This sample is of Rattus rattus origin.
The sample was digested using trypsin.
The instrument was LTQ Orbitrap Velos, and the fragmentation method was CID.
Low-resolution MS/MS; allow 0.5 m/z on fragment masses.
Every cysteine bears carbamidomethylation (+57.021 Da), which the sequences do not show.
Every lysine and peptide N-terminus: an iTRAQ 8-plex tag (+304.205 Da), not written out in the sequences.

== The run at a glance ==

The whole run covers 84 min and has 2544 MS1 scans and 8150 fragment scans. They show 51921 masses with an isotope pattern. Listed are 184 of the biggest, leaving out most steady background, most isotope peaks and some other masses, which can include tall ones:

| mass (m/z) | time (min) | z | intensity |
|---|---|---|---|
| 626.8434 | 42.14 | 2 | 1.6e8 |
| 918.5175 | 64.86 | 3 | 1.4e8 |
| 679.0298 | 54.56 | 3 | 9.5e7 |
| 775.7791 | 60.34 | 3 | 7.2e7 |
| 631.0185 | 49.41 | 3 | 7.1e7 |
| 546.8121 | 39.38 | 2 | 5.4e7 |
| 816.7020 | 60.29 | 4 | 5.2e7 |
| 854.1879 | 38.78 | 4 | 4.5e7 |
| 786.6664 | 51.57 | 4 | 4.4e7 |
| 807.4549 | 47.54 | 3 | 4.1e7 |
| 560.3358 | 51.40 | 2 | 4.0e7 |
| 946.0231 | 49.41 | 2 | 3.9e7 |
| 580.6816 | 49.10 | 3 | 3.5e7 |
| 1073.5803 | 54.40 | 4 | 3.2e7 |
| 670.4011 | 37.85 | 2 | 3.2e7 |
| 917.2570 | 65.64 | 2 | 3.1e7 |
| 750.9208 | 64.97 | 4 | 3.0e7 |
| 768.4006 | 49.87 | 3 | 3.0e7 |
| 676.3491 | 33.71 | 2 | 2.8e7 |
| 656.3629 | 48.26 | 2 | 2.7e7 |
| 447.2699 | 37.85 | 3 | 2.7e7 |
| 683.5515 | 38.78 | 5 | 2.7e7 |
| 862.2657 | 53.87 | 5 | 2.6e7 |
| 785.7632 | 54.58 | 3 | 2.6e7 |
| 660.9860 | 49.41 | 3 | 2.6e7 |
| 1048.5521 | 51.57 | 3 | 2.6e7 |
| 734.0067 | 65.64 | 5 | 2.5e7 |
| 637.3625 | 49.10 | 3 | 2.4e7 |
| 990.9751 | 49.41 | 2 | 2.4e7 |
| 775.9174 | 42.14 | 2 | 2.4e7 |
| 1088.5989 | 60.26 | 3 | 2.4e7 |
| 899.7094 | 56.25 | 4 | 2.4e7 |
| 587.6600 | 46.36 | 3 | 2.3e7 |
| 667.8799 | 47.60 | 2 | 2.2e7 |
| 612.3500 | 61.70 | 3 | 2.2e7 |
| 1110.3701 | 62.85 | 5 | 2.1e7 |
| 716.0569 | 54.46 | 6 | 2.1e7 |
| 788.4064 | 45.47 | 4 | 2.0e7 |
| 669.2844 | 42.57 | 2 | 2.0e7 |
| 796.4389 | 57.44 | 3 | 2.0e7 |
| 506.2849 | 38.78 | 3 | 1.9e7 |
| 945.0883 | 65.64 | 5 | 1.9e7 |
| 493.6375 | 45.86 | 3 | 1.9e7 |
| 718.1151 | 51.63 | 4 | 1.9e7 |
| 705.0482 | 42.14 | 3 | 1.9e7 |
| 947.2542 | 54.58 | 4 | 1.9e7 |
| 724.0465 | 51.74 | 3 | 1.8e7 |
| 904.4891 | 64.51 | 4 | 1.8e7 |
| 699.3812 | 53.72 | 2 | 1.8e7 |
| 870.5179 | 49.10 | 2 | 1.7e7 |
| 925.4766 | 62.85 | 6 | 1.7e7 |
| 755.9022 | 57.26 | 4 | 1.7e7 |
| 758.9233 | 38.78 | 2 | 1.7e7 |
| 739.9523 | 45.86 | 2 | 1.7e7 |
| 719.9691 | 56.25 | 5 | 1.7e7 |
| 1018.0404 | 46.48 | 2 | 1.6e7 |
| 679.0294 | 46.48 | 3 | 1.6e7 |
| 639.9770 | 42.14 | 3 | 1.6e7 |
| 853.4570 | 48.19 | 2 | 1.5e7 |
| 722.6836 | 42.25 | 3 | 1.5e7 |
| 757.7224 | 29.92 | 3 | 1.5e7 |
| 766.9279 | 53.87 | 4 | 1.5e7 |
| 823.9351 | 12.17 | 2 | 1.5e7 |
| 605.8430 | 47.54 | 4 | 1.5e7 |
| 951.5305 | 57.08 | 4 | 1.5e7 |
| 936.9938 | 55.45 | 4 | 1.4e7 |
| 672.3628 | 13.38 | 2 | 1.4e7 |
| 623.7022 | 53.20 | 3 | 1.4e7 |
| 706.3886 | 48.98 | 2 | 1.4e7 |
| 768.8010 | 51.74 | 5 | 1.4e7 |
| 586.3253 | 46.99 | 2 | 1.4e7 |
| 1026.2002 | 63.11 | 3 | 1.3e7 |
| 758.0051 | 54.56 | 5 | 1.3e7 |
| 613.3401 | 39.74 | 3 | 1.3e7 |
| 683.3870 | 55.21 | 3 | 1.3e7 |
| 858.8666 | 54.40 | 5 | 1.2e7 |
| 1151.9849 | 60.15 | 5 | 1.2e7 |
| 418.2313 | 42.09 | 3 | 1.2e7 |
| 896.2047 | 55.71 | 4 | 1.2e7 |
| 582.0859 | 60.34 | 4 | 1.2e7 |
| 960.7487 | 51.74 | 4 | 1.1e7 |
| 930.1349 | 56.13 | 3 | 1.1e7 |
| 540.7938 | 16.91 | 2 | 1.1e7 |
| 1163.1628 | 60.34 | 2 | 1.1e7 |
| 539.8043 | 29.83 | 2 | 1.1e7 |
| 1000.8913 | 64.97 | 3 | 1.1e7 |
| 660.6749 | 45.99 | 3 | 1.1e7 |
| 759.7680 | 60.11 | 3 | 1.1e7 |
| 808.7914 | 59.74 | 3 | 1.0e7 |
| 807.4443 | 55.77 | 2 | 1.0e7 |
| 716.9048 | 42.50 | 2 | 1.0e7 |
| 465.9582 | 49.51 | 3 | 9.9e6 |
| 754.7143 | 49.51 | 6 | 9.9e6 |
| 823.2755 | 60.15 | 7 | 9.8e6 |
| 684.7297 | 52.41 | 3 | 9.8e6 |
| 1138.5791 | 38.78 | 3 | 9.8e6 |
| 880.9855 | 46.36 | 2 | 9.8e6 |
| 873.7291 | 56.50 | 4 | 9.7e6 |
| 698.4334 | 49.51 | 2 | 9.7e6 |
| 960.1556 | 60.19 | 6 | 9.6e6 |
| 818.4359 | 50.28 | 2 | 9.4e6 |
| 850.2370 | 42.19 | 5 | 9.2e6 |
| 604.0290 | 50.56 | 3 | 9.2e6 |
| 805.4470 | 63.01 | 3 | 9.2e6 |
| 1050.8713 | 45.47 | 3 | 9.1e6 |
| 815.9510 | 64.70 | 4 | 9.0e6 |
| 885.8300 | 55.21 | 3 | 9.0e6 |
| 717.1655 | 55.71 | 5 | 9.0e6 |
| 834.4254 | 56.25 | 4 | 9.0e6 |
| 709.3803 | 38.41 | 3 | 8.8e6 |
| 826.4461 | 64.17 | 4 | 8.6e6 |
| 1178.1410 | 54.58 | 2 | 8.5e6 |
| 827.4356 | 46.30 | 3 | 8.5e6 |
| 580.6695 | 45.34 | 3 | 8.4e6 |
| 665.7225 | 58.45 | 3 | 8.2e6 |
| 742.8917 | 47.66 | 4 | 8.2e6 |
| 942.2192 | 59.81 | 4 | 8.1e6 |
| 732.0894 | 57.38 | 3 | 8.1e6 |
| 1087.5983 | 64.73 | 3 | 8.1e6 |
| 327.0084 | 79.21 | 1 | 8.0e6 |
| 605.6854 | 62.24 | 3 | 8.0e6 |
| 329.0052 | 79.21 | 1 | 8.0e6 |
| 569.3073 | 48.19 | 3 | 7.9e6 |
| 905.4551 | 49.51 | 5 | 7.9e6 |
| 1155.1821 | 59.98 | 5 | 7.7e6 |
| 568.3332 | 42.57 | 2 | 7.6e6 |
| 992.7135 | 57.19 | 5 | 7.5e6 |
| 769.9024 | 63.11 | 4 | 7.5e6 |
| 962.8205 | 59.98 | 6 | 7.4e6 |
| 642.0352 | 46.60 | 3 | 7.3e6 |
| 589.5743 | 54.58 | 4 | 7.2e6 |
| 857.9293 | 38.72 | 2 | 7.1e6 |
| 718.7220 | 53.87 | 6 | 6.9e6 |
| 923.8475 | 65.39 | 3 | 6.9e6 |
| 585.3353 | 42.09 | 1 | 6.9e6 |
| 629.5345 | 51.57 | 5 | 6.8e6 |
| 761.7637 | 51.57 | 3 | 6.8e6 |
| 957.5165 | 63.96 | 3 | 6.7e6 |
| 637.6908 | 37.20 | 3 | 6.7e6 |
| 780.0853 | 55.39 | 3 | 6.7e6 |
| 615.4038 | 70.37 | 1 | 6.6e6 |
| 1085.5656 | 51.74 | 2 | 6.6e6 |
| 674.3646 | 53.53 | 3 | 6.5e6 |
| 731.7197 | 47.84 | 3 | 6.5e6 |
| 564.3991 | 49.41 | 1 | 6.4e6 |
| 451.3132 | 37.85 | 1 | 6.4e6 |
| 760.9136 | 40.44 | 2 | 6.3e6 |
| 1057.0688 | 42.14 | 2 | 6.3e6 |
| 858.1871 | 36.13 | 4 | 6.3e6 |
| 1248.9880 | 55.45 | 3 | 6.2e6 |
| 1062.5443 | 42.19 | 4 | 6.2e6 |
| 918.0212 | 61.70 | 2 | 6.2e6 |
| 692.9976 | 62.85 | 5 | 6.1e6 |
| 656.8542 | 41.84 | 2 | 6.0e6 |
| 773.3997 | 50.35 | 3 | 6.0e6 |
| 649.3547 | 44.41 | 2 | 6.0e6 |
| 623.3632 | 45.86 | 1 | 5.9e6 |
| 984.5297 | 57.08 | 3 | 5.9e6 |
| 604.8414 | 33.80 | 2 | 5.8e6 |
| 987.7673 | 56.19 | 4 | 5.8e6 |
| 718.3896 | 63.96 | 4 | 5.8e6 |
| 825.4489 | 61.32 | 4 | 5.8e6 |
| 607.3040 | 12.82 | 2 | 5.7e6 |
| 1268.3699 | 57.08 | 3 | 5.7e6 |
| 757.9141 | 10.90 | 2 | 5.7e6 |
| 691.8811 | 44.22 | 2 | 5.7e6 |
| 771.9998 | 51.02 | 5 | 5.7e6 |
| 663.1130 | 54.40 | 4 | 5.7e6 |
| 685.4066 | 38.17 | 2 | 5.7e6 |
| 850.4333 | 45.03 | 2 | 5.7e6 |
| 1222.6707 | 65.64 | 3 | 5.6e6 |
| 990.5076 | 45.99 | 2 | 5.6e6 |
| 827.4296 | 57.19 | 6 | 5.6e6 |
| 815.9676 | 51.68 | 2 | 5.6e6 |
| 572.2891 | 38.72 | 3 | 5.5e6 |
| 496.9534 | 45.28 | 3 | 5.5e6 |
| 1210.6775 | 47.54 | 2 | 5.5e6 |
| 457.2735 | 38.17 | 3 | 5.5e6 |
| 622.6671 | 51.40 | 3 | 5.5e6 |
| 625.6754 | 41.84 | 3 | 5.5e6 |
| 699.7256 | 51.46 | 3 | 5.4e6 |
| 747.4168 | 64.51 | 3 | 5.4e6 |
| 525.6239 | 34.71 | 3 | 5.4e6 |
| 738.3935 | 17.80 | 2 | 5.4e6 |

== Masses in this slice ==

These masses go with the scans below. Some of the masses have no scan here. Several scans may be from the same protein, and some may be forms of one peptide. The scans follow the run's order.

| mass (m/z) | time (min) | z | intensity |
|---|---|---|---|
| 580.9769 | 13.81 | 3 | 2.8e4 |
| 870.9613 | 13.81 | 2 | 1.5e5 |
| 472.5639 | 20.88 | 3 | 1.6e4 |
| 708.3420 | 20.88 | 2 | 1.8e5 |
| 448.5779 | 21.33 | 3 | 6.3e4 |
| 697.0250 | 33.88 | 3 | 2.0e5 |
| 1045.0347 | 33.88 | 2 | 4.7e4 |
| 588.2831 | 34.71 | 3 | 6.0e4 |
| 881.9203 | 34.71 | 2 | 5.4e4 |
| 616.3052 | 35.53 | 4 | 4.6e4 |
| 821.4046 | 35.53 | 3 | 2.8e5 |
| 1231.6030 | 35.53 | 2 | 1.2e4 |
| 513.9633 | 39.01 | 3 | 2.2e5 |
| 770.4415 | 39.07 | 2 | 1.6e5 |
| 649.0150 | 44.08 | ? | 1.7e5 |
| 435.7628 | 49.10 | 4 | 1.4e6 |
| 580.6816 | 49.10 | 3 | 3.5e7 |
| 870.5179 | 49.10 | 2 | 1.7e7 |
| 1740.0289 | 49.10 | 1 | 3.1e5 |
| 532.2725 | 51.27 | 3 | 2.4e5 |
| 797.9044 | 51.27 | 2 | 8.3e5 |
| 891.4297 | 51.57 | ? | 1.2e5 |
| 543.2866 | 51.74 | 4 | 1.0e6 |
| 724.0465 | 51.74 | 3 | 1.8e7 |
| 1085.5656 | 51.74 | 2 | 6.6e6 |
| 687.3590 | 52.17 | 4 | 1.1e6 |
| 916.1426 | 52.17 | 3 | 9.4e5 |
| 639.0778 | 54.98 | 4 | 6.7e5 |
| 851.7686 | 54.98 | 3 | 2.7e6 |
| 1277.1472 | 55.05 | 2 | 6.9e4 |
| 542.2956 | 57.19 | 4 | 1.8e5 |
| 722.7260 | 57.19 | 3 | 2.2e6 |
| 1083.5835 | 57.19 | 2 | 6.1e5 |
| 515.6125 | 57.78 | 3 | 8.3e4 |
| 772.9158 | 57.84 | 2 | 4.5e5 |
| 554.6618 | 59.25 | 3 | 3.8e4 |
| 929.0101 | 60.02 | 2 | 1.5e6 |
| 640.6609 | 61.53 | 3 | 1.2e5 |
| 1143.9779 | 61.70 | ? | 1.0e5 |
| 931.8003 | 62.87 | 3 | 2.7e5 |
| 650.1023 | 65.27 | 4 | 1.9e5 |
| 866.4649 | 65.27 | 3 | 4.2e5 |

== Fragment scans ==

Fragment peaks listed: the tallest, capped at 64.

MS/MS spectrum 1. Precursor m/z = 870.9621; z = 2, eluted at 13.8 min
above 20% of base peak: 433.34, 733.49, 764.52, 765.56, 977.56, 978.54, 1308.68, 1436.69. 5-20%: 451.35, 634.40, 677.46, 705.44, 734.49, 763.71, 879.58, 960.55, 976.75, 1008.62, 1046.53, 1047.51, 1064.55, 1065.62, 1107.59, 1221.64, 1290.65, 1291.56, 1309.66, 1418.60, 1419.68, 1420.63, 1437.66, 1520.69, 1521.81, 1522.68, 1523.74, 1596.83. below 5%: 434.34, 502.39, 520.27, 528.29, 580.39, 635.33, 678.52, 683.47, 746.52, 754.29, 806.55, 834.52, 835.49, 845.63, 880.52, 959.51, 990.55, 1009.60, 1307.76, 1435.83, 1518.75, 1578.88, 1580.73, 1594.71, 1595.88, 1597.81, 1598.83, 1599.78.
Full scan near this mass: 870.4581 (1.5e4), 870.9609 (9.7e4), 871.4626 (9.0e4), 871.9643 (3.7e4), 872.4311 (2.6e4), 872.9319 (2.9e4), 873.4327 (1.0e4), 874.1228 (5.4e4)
Possible peptides: {"QSNVEDSPEK": "99%"}
Protein: SH3 and multiple ankyrin repeat domains protein 2 (Shank2, Q9QX74, Rattus norvegicus)
Fragment matches: 433.34: b1 | 451.35: y1 | 502.39: b2-H2O | 520.27: b2 | 580.39: y2 | 634.40: b3 | 635.33: b3 13C | 677.46: y3 | 678.52: y3 13C | 705.44: a4 | 733.49: b4 | 734.49: b4 13C | 746.52: y4-H2O | 764.52: y4 | 765.56: y4 13C | 834.52: a5 | 845.63: b5-NH3 | 879.58: y5 | 880.52: y5 13C | 959.51: b6-H2O | 960.55: b6-NH3 | 977.56: b6 | 978.54: b6 13C | 990.55: y6-H2O | 1008.62: y6 | 1009.60: y6 13C | 1046.53: b7-H2O | 1064.55: b7 | 1065.62: b7 13C | 1107.59: y7 | 1221.64: y8 | 1290.65: b9 | 1291.56: b9 13C | 1308.68: y9 | 1309.66: y9 13C

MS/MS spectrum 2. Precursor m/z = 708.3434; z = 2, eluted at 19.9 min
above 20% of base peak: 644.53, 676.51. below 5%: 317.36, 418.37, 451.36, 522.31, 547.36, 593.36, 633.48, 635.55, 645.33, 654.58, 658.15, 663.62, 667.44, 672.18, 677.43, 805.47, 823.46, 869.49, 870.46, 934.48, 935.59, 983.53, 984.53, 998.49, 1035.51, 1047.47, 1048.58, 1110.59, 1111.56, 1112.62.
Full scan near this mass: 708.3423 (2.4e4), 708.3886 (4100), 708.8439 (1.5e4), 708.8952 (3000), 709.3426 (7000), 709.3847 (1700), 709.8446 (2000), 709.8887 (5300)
Possible peptides: {"LEM(ox)EM(ox)EAAR": "99%"}
Protein: Non-POU domain-containing octamer-binding protein (Nono, Q5FVM4, Rattus norvegicus)
Fragment matches: 418.37: b1 | 547.36: b2 | 676.51: b3-H2O | 805.47: b4-H2O | 823.46: b4 | 998.49: y8

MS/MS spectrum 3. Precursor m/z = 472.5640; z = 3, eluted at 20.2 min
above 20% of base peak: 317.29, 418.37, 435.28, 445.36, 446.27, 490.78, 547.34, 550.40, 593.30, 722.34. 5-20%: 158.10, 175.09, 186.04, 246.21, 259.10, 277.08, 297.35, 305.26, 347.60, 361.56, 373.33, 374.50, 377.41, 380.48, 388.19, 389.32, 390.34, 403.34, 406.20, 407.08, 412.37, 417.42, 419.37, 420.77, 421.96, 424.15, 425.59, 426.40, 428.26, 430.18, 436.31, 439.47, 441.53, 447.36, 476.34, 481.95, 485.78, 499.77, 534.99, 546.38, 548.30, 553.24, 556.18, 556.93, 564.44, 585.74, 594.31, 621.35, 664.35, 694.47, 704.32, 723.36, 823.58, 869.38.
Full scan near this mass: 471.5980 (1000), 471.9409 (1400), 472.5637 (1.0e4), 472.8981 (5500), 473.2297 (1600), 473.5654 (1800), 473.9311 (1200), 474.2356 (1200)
Same neutral mass as scan 2, in a different charge state and at about the same time. Shared peaks include that scan's b1, b2 and b4.
Possible peptides: {"LEM(ox)EM(ox)EAAR": "99%"}
Protein: Non-POU domain-containing octamer-binding protein (Nono, Q5FVM4, Rattus norvegicus)
Fragment matches: 158.10: y1-NH3 | 175.09: y1 | 246.21: y2 | 297.35: y5²⁺ | 317.29: y3 | 361.56: y6²⁺ | 390.34: a1 | 403.34: b4-H2O²⁺ | 412.37: b4²⁺ | 418.37: b1 | 419.37: b1 13C | 426.40: y7-H2O²⁺ | 428.26: y4-H2O | 435.28: y7²⁺ | 446.27: y4 | 447.36: y4 13C | 485.78: b5²⁺ | 490.78: y8-H2O²⁺ | 499.77: y8²⁺ | 547.34: b2 | 548.30: b2 13C | 550.40: b6²⁺ | 585.74: b7²⁺ | 593.30: y5 | 594.31: y5 13C | 621.35: b8²⁺ | 694.47: b3 | 704.32: y6-H2O | 722.34: y6 | 723.36: y6 13C | 823.58: b4 | 869.38: y7

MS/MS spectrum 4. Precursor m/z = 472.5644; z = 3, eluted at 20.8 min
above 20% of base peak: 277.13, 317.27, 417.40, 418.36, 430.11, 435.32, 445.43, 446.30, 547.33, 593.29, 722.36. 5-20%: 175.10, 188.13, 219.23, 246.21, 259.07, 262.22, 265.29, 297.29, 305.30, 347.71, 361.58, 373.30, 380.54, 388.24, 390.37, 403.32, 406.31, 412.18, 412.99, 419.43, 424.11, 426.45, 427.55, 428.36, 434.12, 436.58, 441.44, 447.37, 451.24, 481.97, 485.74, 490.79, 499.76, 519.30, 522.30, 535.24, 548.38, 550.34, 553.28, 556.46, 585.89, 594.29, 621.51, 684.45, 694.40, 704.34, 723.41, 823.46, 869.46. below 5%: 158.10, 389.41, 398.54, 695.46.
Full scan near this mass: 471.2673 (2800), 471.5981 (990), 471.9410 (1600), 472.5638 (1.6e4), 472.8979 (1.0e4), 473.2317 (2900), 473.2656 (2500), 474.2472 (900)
Same neutral mass as scan 2, in a different charge state. Recurring here: that scan's b1, b2 and b4.
Possible peptides: {"LEM(ox)EM(ox)EAAR": "99%"}
Protein: Non-POU domain-containing octamer-binding protein (Nono, Q5FVM4, Rattus norvegicus)
Fragment matches: 158.10: y1-NH3 | 175.10: y1 | 246.21: y2 | 297.29: y5²⁺ | 317.27: y3 | 390.37: a1 | 403.32: b4-H2O²⁺ | 412.18: b4²⁺ | 418.36: b1 | 419.43: b1 13C | 435.32: y7²⁺ | 446.30: y4 | 447.37: y4 13C | 485.74: b5²⁺ | 490.79: y8-H2O²⁺ | 499.76: y8²⁺ | 519.30: a2 | 547.33: b2 | 548.38: b2 13C | 550.34: b6²⁺ | 585.89: b7²⁺ | 593.29: y5 | 594.29: y5 13C | 621.51: b8²⁺ | 694.40: b3 | 695.46: b3 13C | 704.34: y6-H2O | 722.36: y6 | 723.41: y6 13C | 823.46: b4 | 869.46: y7

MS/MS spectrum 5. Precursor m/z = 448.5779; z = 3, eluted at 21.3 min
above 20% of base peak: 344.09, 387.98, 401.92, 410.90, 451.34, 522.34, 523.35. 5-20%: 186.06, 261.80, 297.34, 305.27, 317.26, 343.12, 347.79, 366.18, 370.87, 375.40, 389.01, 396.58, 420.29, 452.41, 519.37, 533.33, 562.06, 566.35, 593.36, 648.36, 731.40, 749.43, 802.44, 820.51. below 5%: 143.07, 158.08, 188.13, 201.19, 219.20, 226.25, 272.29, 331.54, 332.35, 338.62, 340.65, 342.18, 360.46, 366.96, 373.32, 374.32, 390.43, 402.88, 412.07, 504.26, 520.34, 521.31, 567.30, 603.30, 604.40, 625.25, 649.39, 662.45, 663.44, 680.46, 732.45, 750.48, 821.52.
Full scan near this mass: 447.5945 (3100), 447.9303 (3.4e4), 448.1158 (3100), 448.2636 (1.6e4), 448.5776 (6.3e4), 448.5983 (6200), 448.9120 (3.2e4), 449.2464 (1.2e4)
Possible peptides: no peptide assigned

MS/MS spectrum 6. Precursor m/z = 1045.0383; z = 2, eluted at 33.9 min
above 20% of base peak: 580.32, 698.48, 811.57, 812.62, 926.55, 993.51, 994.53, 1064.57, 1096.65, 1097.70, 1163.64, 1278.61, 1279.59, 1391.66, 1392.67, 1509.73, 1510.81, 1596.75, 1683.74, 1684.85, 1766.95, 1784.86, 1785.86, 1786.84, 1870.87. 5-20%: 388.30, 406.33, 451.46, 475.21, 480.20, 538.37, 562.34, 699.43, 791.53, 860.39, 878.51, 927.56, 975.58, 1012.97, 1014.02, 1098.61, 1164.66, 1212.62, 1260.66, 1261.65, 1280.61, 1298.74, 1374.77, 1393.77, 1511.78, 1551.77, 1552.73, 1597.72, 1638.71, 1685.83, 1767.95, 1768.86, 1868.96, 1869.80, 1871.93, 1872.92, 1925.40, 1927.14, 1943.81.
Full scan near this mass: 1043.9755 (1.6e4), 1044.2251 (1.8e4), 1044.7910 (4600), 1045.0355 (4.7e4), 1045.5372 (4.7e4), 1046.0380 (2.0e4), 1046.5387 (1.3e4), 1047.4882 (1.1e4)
Possible peptides: {"TSSPNSDAVDICSK": "99%"}
Protein: HEAT repeat-containing protein 3 (Heatr3, D3ZV81, Rattus norvegicus)
Fragment matches: 406.33: b1 | 451.46: y1 | 475.21: b2-H2O | 538.37: y2 | 562.34: b3-H2O | 580.32: b3 | 698.48: y3 | 699.43: y3 13C | 791.53: b5 | 811.57: y4 | 812.62: y4 13C | 860.39: b6-H2O | 878.51: b6 | 926.55: y5 | 927.56: y5 13C | 975.58: b7-H2O | 993.51: b7 | 994.53: b7 13C | 1064.57: b8 | 1096.65: y7 | 1097.70: y7 13C | 1163.64: b9 | 1164.66: b9 13C | 1260.66: b10-H2O | 1261.65: b10-NH3 | 1278.61: b10 | 1279.59: b10 13C | 1298.74: y9 | 1374.77: b11-NH3 | 1391.66: b11 | 1392.67: b11 13C | 1509.73: y11 | 1510.81: y11 13C | 1551.77: b12 | 1552.73: b12 13C | 1596.75: y12 | 1597.72: y12 13C | 1638.71: b13 | 1683.74: y13 | 1684.85: y13 13C

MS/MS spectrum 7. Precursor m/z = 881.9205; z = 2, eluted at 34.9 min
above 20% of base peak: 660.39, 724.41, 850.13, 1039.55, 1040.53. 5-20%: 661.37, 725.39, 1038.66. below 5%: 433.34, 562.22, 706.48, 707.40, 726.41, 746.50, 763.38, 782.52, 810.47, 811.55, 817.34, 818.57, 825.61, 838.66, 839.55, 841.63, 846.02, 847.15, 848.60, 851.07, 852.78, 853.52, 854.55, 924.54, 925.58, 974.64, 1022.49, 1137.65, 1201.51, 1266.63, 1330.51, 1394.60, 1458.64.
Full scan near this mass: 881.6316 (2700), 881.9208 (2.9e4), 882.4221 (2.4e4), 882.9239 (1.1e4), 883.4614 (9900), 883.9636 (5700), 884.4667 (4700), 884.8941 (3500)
Possible peptides: {"QEYGAADPGFTM(ox)R": "99%"}
Protein: Leucine rich repeats and calponin homology domain containing 2 (Lrch2, A0ABK0LZI9, Rattus norvegicus)
Fragment matches: 433.34: b1 | 562.22: b2 | 724.41: y6 | 725.39: b3 | 726.41: b3 13C | 853.52: b5 | 924.54: b6 | 925.58: b6 13C | 1038.66: y10 | 1039.55: b7 | 1040.53: b7 13C | 1201.51: y11

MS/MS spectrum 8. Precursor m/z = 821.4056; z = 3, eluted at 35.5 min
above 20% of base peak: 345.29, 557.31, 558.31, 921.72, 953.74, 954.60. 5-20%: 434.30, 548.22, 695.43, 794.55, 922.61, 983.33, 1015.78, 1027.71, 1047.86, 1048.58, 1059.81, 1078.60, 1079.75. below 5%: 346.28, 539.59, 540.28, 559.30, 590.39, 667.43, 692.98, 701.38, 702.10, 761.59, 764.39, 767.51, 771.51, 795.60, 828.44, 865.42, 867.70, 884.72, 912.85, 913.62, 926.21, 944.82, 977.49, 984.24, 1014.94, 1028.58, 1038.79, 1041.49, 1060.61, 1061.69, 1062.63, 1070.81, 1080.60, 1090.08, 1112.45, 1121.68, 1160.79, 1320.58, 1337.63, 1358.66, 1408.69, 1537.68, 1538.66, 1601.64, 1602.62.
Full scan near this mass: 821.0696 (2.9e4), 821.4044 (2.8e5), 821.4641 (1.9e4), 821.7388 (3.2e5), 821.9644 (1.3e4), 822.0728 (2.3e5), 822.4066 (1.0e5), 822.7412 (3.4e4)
Possible peptides: {"ENFVAGRPPEM(ox)GQGDPDVAR": "99%"}
Protein: Fucose kinase (Fcsk, A0ABK0LNN2, Rattus norvegicus)
Fragment matches: 345.29: y3 | 434.30: b1 | 548.22: b2 | 557.31: y5 | 558.31: y5 13C | 667.43: a3 | 695.43: b3 | 701.38: b10²⁺ | 794.55: b4 or b12-H2O²⁺ | 865.42: b5 | 867.70: b13²⁺ | 884.72: y17²⁺ | 953.74: b15²⁺ | 1014.94: y19²⁺ | 1059.81: b17²⁺ | 1078.60: b7

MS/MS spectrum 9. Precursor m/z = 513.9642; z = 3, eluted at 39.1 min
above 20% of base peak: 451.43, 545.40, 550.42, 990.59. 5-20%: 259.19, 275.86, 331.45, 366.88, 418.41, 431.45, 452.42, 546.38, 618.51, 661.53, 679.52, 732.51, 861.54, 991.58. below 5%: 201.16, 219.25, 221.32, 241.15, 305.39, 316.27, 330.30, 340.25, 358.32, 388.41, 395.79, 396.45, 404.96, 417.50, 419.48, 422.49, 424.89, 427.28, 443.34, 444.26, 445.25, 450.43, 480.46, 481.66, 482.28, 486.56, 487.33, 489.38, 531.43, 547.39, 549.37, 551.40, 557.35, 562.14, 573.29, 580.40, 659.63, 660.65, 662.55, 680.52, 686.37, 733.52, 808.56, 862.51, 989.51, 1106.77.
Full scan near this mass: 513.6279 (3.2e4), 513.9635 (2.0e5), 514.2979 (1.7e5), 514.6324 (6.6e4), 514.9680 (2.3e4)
Possible peptides: {"LQDAEEVK": "99%"}
Protein: Kinesin heavy chain isoform 5C (Kif5c, P56536, Rattus norvegicus)
Fragment matches: 275.86: y2²⁺ | 366.88: b4²⁺ | 395.79: y4-H2O²⁺ | 404.96: y4²⁺ | 418.41: b1 | 419.48: b1 13C | 431.45: b5²⁺ or y5-H2O²⁺ | 451.43: y1 | 452.42: y1 13C | 545.40: b7²⁺ | 550.42: y2 | 551.40: y2 13C | 562.14: y7²⁺ | 661.53: b3 or y3-H2O | 679.52: y3 | 680.52: y3 13C | 732.51: b4 | 733.52: b4 13C | 808.56: y4 | 861.54: b5 | 990.59: b6 | 991.58: b6 13C

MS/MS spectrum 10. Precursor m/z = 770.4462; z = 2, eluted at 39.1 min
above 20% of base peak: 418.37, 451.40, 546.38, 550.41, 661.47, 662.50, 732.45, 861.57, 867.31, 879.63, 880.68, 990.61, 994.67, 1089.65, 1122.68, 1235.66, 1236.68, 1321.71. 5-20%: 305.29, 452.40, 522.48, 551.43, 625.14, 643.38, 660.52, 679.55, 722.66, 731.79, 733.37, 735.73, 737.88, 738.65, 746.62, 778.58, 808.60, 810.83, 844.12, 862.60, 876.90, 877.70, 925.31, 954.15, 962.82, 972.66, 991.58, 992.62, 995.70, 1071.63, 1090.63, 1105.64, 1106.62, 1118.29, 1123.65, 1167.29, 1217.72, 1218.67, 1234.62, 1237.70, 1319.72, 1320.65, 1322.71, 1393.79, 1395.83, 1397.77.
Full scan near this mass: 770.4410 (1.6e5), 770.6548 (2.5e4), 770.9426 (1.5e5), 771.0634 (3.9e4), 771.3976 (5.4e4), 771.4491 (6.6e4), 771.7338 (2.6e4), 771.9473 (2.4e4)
Same neutral mass as scan 9, at another charge and at about the same time. Recurring here: scan 9's b1, b4, b5, b6, y1, y2, y3 and y4.
Possible peptides: {"LQDAEEVK": "99%"}
Protein: Kinesin heavy chain isoform 5C (Kif5c, P56536, Rattus norvegicus)
Fragment matches: 418.37: b1 | 451.40: y1 | 452.40: y1 13C | 546.38: b2 | 550.41: y2 | 551.43: y2 13C | 643.38: b3-H2O | 661.47: b3 | 679.55: y3 | 732.45: b4 | 733.37: b4 13C | 808.60: y4 | 861.57: b5 | 879.63: y5 | 880.68: y5 13C | 972.66: b6-H2O | 990.61: b6 | 991.58: b6 13C | 994.67: y6 | 995.70: y6 13C | 1071.63: b7-H2O | 1089.65: b7 | 1090.63: b7 13C | 1105.64: y7-NH3 | 1106.62: y7-NH3 13C | 1122.68: y7 | 1123.65: y7 13C

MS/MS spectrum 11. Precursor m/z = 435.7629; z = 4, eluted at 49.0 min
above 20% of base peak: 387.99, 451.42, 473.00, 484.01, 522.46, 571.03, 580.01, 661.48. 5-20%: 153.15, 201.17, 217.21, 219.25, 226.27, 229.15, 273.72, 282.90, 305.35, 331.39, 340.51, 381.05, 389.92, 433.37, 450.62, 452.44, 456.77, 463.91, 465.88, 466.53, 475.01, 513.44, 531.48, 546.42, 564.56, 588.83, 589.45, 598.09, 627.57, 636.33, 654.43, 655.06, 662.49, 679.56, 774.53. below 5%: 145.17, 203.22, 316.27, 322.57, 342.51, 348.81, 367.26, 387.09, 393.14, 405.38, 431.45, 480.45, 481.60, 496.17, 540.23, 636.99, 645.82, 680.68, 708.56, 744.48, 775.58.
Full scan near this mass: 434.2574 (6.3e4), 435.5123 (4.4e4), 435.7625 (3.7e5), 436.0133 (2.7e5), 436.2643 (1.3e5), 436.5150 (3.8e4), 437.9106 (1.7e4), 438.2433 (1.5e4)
Possible peptides: {"QIDLSTVDLK": "99%"}
Protein: Mesencephalic astrocyte-derived neurotrophic factor (Manf, P0C5H9, Rattus norvegicus)
Fragment matches: 226.27: y1²⁺ | 282.90: y2²⁺ | 340.51: y3²⁺ | 387.99: b4²⁺ | 389.92: y4²⁺ | 405.38: a1 | 433.37: b1 | 451.42: y1 | 452.44: y1 13C | 473.00: b6-H2O²⁺ | 484.01: y6²⁺ | 522.46: b7-H2O²⁺ | 531.48: b7²⁺ or y7-H2O²⁺ | 546.42: b2 | 564.56: y2 | 580.01: b8-H2O²⁺ | 588.83: b8²⁺ or y8-H2O²⁺ | 598.09: y8²⁺ | 654.43: y9²⁺ | 661.48: b3 | 679.56: y3 | 680.68: y3 13C | 774.53: b4 | 775.58: b4 13C

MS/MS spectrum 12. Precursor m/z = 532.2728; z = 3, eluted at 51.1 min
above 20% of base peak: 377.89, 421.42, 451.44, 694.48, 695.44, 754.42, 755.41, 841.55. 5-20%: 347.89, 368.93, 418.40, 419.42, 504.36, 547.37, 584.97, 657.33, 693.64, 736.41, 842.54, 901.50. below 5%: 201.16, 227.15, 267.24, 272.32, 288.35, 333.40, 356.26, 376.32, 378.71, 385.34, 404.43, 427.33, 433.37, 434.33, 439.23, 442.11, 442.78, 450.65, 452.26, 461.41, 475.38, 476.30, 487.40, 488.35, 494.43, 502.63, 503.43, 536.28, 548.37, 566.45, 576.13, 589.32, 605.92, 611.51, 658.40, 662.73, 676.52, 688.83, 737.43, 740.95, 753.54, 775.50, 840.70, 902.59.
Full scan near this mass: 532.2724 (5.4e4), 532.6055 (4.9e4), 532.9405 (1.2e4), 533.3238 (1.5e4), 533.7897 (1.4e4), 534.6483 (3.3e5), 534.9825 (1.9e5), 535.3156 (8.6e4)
Possible peptides: {"ELFFPETAHEA": "99%"}
Protein: Phosphomannomutase (Pmm1, A6HT35, Rattus norvegicus)
Fragment matches: 201.16: y2-H2O | 347.89: b3²⁺ | 356.26: y3 | 368.93: y7-H2O²⁺ | 377.89: y7²⁺ | 421.42: b4²⁺ | 427.33: y4 | 434.33: b1 | 451.44: y8²⁺ | 547.37: b2 | 548.37: b2 13C | 584.97: b7²⁺ | 657.33: y6 | 658.40: y6 13C | 676.52: b3-H2O | 694.48: b3 | 695.44: b3 13C | 736.41: y7-H2O | 737.43: y7-H2O 13C | 753.54: b10²⁺ | 754.42: y7 | 755.41: y7 13C | 841.55: b4 | 842.54: b4 13C | 901.50: y8 | 902.59: y8 13C

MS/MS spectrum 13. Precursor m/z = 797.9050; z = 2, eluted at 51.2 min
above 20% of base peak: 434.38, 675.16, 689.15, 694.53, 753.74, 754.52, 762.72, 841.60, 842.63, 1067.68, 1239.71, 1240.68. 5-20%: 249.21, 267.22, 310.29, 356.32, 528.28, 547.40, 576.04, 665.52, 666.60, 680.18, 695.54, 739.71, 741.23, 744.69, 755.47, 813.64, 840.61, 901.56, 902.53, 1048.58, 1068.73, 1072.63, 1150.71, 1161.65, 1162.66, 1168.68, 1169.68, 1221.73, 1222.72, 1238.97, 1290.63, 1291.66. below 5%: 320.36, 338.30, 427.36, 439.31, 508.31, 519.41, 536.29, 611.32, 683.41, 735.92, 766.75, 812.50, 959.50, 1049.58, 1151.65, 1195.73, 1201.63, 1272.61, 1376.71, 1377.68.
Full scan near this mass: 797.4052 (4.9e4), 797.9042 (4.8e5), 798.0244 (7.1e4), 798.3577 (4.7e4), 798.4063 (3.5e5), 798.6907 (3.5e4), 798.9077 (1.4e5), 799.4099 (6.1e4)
The same neutral mass as scan 12, in a different charge state and at about the same time. Shared peaks include that scan's b1, b2, b3, b4, b10²⁺, y3, y4 and y8.
Possible peptides: {"ELFFPETAHEA": "99%"}
Protein: Phosphomannomutase (Pmm1, A6HT35, Rattus norvegicus)
Fragment matches: 338.30: y3-H2O | 356.32: y3 | 427.36: y4 | 434.38: b1 | 519.41: a2 | 528.28: y5 | 547.40: b2 | 689.15: b9²⁺ | 694.53: b3 | 695.54: b3 13C | 753.74: b10²⁺ | 813.64: a4 | 841.60: b4 | 842.63: b4 13C | 901.56: y8 | 902.53: y8 13C | 1048.58: y9 | 1067.68: b6 | 1068.73: b6 13C | 1150.71: b7-H2O | 1151.65: b7-H2O 13C | 1161.65: y10 | 1162.66: y10 13C | 1168.68: b7 | 1169.68: b7 13C | 1221.73: b8-H2O | 1222.72: b8-H2O 13C | 1239.71: b8 | 1240.68: b8 13C | 1376.71: b9 | 1377.68: b9 13C

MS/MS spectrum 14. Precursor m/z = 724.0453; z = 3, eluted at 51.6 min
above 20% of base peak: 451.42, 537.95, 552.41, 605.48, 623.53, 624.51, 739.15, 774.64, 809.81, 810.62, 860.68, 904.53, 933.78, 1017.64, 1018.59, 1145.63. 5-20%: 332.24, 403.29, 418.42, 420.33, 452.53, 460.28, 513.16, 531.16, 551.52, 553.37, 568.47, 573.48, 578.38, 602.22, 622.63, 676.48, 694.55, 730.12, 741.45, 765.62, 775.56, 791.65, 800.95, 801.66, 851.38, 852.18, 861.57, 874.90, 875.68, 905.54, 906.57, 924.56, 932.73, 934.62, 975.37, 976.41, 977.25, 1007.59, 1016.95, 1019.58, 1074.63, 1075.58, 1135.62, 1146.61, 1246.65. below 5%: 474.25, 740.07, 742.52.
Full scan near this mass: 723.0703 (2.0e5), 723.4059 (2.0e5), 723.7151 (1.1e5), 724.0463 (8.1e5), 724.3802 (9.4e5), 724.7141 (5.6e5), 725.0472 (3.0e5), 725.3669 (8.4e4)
Possible peptides: {"LCYYIGATDDAATK": "99%"}
Protein: Mesencephalic astrocyte-derived neurotrophic factor (Manf, P0C5H9, Rattus norvegicus)
Fragment matches: 418.42: b1 | 451.42: y1 | 452.53: y1 13C | 537.95: b6²⁺ | 552.41: y2 | 553.37: y2 13C | 568.47: y9-H2O²⁺ | 573.48: b7²⁺ | 578.38: b2 | 605.48: y3-H2O | 623.53: y3 | 624.51: y3 13C | 676.48: y4-H2O | 694.55: y4 | 730.12: b10-H2O²⁺ | 739.15: b10²⁺ | 741.45: b3 | 742.52: b3 13C | 765.62: b11-H2O²⁺ | 774.64: b11²⁺ | 800.95: b12-H2O²⁺ | 809.81: b12²⁺ | 860.68: b13²⁺ | 904.53: b4 | 905.54: b4 13C | 924.56: y6 | 1007.59: y7-H2O | 1017.64: b5 | 1018.59: b5 13C | 1074.63: b6 | 1075.58: b6 13C | 1135.62: y9-H2O | 1145.63: b7 | 1146.61: b7 13C | 1246.65: b8

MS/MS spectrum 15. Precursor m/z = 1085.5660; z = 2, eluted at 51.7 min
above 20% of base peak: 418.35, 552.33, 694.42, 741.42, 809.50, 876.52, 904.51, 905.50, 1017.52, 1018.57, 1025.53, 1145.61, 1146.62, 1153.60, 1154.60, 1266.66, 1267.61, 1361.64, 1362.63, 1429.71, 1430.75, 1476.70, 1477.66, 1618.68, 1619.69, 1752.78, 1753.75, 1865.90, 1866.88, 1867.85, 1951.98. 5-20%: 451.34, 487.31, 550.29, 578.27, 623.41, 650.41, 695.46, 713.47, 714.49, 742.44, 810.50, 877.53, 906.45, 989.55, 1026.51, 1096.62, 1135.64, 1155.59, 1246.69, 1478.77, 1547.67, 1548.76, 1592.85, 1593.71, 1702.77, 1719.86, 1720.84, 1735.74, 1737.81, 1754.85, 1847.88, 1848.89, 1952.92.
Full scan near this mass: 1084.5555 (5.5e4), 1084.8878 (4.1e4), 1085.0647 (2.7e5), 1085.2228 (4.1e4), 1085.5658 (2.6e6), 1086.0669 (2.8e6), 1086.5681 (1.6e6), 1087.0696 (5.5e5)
Same neutral mass as scan 14, in a different charge state and at about the same time. The peaks in common include that scan's b4, b5, b7, b8, y1, y2, y3 and y4.
Possible peptides: {"LCYYIGATDDAATK": "99%"}
Protein: Mesencephalic astrocyte-derived neurotrophic factor (Manf, P0C5H9, Rattus norvegicus)
Fragment matches: 418.35: b1 | 451.34: y1 | 550.29: a2 | 552.33: y2 | 578.27: b2 | 623.41: y3 | 694.42: y4 | 695.46: y4 13C | 713.47: a3 | 741.42: b3 | 742.44: b3 13C | 809.50: y5 | 810.50: y5 13C | 876.52: a4 | 904.51: b4 | 905.50: b4 13C | 989.55: a5 | 1017.52: b5 | 1018.57: b5 13C | 1025.53: y7 | 1026.51: y7 13C | 1096.62: y8 | 1135.64: y9-H2O | 1145.61: b7 | 1146.62: b7 13C | 1153.60: y9 | 1154.60: y9 13C | 1246.69: b8 | 1266.66: y10 | 1267.61: y10 13C | 1361.64: b9 | 1362.63: b9 13C | 1429.71: y11 | 1430.75: y11 13C | 1476.70: b10 | 1477.66: b10 13C | 1547.67: b11 | 1548.76: b11 13C | 1592.85: y12 | 1593.71: y12 13C | 1618.68: b12 | 1619.69: b12 13C | 1719.86: b13 | 1720.84: b13 13C | 1735.74: y13-NH3 | 1752.78: y13 | 1753.75: y13 13C

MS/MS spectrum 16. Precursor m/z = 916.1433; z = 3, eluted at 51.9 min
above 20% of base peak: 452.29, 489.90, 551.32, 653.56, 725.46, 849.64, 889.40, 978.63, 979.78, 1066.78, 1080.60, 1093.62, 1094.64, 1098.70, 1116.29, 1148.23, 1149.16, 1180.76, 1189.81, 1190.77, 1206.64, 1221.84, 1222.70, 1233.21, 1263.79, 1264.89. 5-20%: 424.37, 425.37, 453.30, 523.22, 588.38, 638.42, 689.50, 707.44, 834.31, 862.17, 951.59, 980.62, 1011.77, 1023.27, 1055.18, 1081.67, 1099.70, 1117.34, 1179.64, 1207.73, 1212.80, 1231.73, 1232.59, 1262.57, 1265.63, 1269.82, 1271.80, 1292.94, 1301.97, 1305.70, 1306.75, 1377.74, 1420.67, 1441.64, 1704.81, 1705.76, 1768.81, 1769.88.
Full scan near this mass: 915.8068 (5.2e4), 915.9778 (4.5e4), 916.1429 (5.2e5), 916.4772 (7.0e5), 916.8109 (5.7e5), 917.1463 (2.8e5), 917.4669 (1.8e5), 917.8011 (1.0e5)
Possible peptides: {"FVSSPEEVM(ox)DVIDEGKANR": "99%"}
Protein: Kinesin heavy chain isoform 5C (Kif5c, P56536, Rattus norvegicus)
Fragment matches: 424.37: a1 | 425.37: y5²⁺ | 452.29: b1 | 453.30: b1 13C | 489.90: y6²⁺ | 551.32: b2 | 638.42: b3 | 653.56: y9²⁺ | 707.44: b4-H2O | 725.46: b4 | 834.31: y12²⁺ | 849.64: y5 | 951.59: b6 | 978.63: y6 | 1011.77: y15²⁺ | 1055.18: y16²⁺ | 1080.60: b7 | 1081.67: b7 13C | 1093.62: y7 | 1094.64: y7 13C | 1098.70: y17²⁺ | 1148.23: y18²⁺ | 1179.64: b8 | 1206.64: y8 | 1207.73: y8 13C | 1305.70: y9 | 1306.75: y9 13C | 1420.67: y10 | 1441.64: b10 | 1768.81: b13 | 1769.88: b13 13C

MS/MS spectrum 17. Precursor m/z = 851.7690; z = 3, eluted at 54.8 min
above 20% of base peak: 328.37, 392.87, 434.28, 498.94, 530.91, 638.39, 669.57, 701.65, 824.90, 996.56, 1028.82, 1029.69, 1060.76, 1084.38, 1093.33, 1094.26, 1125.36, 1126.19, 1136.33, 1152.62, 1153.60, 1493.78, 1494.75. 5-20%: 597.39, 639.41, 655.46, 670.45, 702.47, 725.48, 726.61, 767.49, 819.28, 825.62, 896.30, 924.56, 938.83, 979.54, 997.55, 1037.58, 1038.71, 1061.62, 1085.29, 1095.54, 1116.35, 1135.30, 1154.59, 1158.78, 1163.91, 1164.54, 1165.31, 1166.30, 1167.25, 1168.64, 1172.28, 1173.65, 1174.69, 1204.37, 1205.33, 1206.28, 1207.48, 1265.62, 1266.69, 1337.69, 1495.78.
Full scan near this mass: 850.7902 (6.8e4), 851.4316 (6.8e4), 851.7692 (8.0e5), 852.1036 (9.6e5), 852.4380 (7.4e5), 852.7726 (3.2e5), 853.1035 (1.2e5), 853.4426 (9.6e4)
Possible peptides: {"EYQQALDILDM(ox)EEPINRR": "99%"}
Protein: CDC16 cell division cycle 16 homolog (S. cerevisiae) (Cdc16, Q4V884, Rattus norvegicus)
Fragment matches: 328.37: y5²⁺ | 392.87: y6²⁺ or y9³⁺ | 434.28: b1 | 530.91: y8²⁺ | 597.39: b2 | 638.39: y5-NH3 | 639.41: y5-NH3 13C | 655.46: y5 | 725.48: b3 | 767.49: y6-NH3 | 924.56: b5 | 1037.58: b6 | 1038.71: b6 13C | 1060.76: y17²⁺ | 1152.62: b7 | 1153.60: b7 13C | 1265.62: b8 | 1266.69: b8 13C | 1493.78: b10 | 1494.75: b10 13C

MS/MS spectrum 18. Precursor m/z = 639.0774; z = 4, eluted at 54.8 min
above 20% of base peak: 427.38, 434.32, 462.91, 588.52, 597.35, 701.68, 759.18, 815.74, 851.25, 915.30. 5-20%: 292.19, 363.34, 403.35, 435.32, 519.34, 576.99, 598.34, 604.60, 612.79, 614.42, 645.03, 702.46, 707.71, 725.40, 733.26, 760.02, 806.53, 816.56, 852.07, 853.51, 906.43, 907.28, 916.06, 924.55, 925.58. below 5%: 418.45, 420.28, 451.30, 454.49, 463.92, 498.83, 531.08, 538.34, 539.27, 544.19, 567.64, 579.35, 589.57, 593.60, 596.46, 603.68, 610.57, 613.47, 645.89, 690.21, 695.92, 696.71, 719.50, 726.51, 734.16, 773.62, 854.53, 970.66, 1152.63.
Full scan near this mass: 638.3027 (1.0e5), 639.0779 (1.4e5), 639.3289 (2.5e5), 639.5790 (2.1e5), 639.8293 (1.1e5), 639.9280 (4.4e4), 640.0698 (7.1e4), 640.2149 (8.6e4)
The same neutral mass as scan 17, in a different charge state and at about the same time. The peaks in common include that scan's b1, b2, b3, b5 and b7.
Possible peptides: {"EYQQALDILDM(ox)EEPINRR": "99%"}
Protein: CDC16 cell division cycle 16 homolog (S. cerevisiae) (Cdc16, Q4V884, Rattus norvegicus)
Fragment matches: 363.34: b3²⁺ | 427.38: y3-H2O or b4²⁺ | 434.32: b1 | 435.32: b1 13C | 462.91: b5²⁺ | 588.52: y9²⁺ | 597.35: b2 | 598.34: b2 13C | 645.03: y10²⁺ | 707.71: y17³⁺ | 725.40: b3 | 726.51: b3 13C | 759.18: y12²⁺ | 806.53: y13-H2O²⁺ | 815.74: y13²⁺ | 851.25: y14²⁺ | 853.51: b4 | 854.53: b4 13C | 915.30: y15²⁺ | 924.55: b5 | 925.58: b5 13C | 1152.63: b7

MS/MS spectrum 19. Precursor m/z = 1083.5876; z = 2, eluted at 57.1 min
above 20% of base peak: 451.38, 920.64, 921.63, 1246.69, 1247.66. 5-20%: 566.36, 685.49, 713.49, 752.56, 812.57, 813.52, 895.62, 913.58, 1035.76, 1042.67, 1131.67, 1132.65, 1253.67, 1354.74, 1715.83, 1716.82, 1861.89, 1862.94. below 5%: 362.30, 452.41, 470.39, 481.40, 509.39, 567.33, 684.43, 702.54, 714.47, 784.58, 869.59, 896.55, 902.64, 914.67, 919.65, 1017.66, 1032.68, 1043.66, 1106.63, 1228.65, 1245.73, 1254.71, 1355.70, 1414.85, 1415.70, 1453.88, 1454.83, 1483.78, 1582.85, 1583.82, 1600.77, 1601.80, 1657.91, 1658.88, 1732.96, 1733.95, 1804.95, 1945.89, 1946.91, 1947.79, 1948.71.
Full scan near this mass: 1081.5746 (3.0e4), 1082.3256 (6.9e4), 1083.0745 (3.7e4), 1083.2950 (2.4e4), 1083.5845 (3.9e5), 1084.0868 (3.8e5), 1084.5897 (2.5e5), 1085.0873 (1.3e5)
Possible peptides: {"GFGFVTFADPASVDK": "99%"}
Protein: Musashi RNA-binding protein 2 (Msi2, A0A8I6GG20, Rattus norvegicus)
Fragment matches: 362.30: b1 | 451.38: y1 | 452.41: y1 13C | 481.40: a2 | 509.39: b2 | 566.36: y2 or b3 | 685.49: a4 | 713.49: b4 | 714.47: b4 13C | 752.56: y4 | 784.58: a5 | 812.57: b5 | 813.52: b5 13C | 895.62: b6-H2O | 902.64: y6-H2O | 913.58: b6 | 914.67: b6 13C | 920.64: y6 | 921.63: y6 13C | 1017.66: y7-H2O | 1032.68: a7 | 1035.76: y7 | 1042.67: b7-H2O | 1043.66: b7-H2O 13C | 1106.63: y8 | 1131.67: b8 | 1132.65: b8 13C | 1228.65: b9-H2O | 1246.69: b9 | 1247.66: b9 13C | 1253.67: y9 | 1254.71: y9 13C | 1354.74: y10 | 1355.70: y10 13C | 1414.85: b11 | 1415.70: b11 13C | 1453.88: y11 | 1454.83: y11 13C | 1483.78: b12-H2O | 1657.91: y13 | 1658.88: y13 13C | 1715.83: b14 | 1716.82: b14 13C | 1804.95: y14

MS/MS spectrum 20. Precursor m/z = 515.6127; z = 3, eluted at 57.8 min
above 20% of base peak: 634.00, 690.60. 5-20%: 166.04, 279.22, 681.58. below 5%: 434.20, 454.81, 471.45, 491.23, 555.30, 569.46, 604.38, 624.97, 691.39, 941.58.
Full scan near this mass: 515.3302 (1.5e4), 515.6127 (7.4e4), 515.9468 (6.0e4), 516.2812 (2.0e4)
Possible peptides: {"EGLTERFELF": "99%"}
Protein: Lysine--tRNA ligase (Kars1, Q5XIM7, Rattus norvegicus)
Fragment matches: 166.04: y1 | 279.22: y2 | 434.20: b1 | 471.45: y7²⁺ | 491.23: b2 | 555.30: y4 | 569.46: b7²⁺ | 604.38: b3 | 624.97: b8-H2O²⁺ | 634.00: b8²⁺ | 681.58: b9-H2O²⁺ | 690.60: b9²⁺ | 941.58: y7

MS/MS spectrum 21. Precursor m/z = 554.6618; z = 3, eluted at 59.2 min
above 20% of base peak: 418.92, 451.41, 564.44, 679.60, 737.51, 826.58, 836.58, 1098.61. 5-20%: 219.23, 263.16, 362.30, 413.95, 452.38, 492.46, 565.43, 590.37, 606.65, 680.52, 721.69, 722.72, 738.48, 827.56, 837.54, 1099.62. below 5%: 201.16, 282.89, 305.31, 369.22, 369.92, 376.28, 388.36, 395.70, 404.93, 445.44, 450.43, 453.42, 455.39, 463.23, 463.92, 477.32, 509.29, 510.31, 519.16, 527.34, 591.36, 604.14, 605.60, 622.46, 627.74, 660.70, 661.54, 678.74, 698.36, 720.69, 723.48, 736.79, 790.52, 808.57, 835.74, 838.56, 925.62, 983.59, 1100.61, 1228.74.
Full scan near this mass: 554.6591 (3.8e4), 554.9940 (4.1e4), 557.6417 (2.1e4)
Possible peptides: {"GDLFVFDLK": "99%"}
Protein: Beta-mannosidase (Manba, Q4FZV0, Rattus norvegicus)
Fragment matches: 282.89: y2²⁺ | 362.30: b1 | 369.22: b4²⁺ | 404.93: y4-H2O²⁺ | 413.95: y4²⁺ | 418.92: b5²⁺ | 451.41: y1 | 452.38: y1 13C | 477.32: b2 | 492.46: b6²⁺ | 564.44: y2 | 565.43: y2 13C | 590.37: b3 | 591.36: b3 13C | 606.65: b8²⁺ | 661.54: y3-H2O | 679.60: y3 | 680.52: y3 13C | 737.51: b4 | 738.48: b4 13C | 826.58: y4 | 827.56: y4 13C | 836.58: b5 | 837.54: b5 13C | 925.62: y5 | 983.59: b6 | 1098.61: b7 | 1099.62: b7 13C

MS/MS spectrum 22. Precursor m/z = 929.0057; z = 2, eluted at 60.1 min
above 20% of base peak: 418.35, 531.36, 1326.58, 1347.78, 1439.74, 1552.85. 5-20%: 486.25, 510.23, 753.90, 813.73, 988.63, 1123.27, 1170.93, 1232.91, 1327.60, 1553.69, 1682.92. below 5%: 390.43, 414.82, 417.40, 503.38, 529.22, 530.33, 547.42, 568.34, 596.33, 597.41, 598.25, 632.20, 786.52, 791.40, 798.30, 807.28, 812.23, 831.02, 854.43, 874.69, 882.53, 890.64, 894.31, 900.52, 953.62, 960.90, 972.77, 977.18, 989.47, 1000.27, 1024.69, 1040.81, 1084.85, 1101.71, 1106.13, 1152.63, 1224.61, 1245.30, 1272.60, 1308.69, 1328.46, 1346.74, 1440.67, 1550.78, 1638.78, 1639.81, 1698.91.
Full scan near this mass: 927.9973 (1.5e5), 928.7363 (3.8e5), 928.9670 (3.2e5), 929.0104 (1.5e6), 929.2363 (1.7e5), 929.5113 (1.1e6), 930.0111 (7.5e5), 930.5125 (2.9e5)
Possible peptides: {"LLPQLSYLDGYDR": "99%"}
Protein: Acidic leucine-rich nuclear phosphoprotein 32 family member B (Anp32b, Q9EST6, Rattus norvegicus)
Fragment matches: 390.43: a1 | 418.35: b1 | 503.38: a2 | 510.23: y4 | 531.36: b2 | 1101.71: b7-H2O | 1232.91: b8 | 1308.69: y11-H2O | 1326.58: y11 | 1327.60: y11 13C | 1347.78: b9 | 1439.74: y12 | 1440.67: y12 13C | 1550.78: b11-NH3 | 1682.92: b12

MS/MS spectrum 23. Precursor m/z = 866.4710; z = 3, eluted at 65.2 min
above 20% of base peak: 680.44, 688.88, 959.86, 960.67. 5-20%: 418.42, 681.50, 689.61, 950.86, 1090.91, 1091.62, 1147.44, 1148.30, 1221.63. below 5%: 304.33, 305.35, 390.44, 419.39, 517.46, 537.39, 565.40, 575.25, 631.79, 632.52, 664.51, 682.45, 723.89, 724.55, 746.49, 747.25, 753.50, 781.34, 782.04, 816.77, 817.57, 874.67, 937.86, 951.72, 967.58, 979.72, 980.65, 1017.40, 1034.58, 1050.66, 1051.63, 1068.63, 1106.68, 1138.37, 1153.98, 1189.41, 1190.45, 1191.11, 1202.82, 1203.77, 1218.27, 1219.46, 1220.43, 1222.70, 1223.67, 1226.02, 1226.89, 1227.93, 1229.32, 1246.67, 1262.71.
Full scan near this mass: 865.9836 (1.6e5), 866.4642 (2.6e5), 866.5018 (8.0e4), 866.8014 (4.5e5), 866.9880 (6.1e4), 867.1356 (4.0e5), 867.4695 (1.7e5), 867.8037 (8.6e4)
Possible peptides: {"LFDPSLEDIGRAESVFAATVR": "90%"}
Protein: GTP-binding protein 8 (Gtpbp8, Q5BK22, Rattus norvegicus)
Fragment matches: 418.42: b1 | 419.39: b1 13C | 565.40: b2 | 632.52: y12²⁺ | 680.44: b3 | 681.50: b3 13C | 688.88: y13²⁺ | 959.86: y18²⁺ | 1017.40: y19²⁺ | 1050.66: y10 | 1051.63: y10 13C | 1090.91: y20²⁺ | 1221.63: b8 | 1222.70: b8 13C

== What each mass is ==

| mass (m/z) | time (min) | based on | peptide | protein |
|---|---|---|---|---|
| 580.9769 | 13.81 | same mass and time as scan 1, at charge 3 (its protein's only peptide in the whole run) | QSNVEDSPEK | Shank2 (rests on one peptide) |
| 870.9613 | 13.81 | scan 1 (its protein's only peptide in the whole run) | QSNVEDSPEK | Shank2 (rests on one peptide) |
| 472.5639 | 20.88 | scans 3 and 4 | LEM(ox)EM(ox)EAAR | Nono |
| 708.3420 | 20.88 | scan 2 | LEM(ox)EM(ox)EAAR | Nono |
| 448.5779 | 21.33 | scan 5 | no label | - |
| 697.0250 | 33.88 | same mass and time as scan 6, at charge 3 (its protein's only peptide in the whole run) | TSSPNSDAVDICSK | Heatr3 (rests on one peptide) |
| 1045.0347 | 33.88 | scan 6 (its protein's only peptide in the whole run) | TSSPNSDAVDICSK | Heatr3 (rests on one peptide) |
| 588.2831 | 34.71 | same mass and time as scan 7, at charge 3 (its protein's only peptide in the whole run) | QEYGAADPGFTM(ox)R | Lrch2 (rests on one peptide) |
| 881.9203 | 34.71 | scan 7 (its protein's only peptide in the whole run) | QEYGAADPGFTM(ox)R | Lrch2 (rests on one peptide) |
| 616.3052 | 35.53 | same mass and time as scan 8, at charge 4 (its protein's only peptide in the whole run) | ENFVAGRPPEM(ox)GQGDPDVAR | Fcsk (rests on one peptide) |
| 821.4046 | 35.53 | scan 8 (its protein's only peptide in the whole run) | ENFVAGRPPEM(ox)GQGDPDVAR | Fcsk (rests on one peptide) |
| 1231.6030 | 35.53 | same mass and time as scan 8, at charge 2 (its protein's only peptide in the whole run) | ENFVAGRPPEM(ox)GQGDPDVAR | Fcsk (rests on one peptide) |
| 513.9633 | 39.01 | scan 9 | LQDAEEVK | Kif5c |
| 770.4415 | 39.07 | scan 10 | LQDAEEVK | Kif5c |
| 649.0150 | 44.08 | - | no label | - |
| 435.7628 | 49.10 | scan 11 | QIDLSTVDLK | Manf |
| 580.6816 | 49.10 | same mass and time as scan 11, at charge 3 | QIDLSTVDLK | Manf |
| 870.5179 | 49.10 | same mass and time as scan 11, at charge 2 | QIDLSTVDLK | Manf |
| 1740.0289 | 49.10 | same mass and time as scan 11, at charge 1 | QIDLSTVDLK | Manf |
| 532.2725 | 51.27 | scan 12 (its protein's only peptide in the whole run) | ELFFPETAHEA | Pmm1 (rests on one peptide) |
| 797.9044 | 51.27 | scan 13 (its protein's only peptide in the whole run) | ELFFPETAHEA | Pmm1 (rests on one peptide) |
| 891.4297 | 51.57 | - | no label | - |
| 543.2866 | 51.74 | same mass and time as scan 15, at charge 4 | LCYYIGATDDAATK | Manf |
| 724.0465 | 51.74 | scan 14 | LCYYIGATDDAATK | Manf |
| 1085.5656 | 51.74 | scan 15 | LCYYIGATDDAATK | Manf |
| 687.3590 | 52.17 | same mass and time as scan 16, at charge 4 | FVSSPEEVM(ox)DVIDEGKANR | Kif5c |
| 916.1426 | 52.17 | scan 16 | FVSSPEEVM(ox)DVIDEGKANR | Kif5c |
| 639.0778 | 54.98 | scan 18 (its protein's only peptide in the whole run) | EYQQALDILDM(ox)EEPINRR | Cdc16 (rests on one peptide) |
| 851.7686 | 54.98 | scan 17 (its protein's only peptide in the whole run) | EYQQALDILDM(ox)EEPINRR | Cdc16 (rests on one peptide) |
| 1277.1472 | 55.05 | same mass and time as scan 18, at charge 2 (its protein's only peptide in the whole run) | EYQQALDILDM(ox)EEPINRR | Cdc16 (rests on one peptide) |
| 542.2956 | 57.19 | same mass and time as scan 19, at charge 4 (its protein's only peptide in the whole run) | GFGFVTFADPASVDK | Msi2 (rests on one peptide) |
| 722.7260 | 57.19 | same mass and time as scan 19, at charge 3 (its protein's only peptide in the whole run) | GFGFVTFADPASVDK | Msi2 (rests on one peptide) |
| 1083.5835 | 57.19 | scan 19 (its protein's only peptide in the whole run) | GFGFVTFADPASVDK | Msi2 (rests on one peptide) |
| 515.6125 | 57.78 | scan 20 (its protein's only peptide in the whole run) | EGLTERFELF | Kars1 (rests on one peptide) |
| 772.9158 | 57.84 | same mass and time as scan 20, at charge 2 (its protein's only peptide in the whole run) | EGLTERFELF | Kars1 (rests on one peptide) |
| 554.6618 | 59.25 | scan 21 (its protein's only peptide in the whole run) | GDLFVFDLK | Manba (rests on one peptide) |
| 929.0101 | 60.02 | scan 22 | LLPQLSYLDGYDR | Anp32b |
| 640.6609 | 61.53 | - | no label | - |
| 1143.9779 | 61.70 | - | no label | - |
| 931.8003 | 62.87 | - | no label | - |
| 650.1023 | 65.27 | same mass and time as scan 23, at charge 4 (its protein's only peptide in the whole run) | LFDPSLEDIGRAESVFAATVR | Gtpbp8 (rests on one peptide) |
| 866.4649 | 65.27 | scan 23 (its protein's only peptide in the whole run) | LFDPSLEDIGRAESVFAATVR | Gtpbp8 (rests on one peptide) |

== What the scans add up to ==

- Scans 9, 10 and 16: 2 peptides of Kinesin heavy chain isoform 5C (Kif5c, P56536, Rattus norvegicus). These scans cover residues 173-191 and 692-699 of its 955 residues.
- Scans 11, 14 and 15: 2 peptides of Mesencephalic astrocyte-derived neurotrophic factor (Manf, P0C5H9, Rattus norvegicus). These scans cover residues 71-84 and 121-130 of its 179 residues.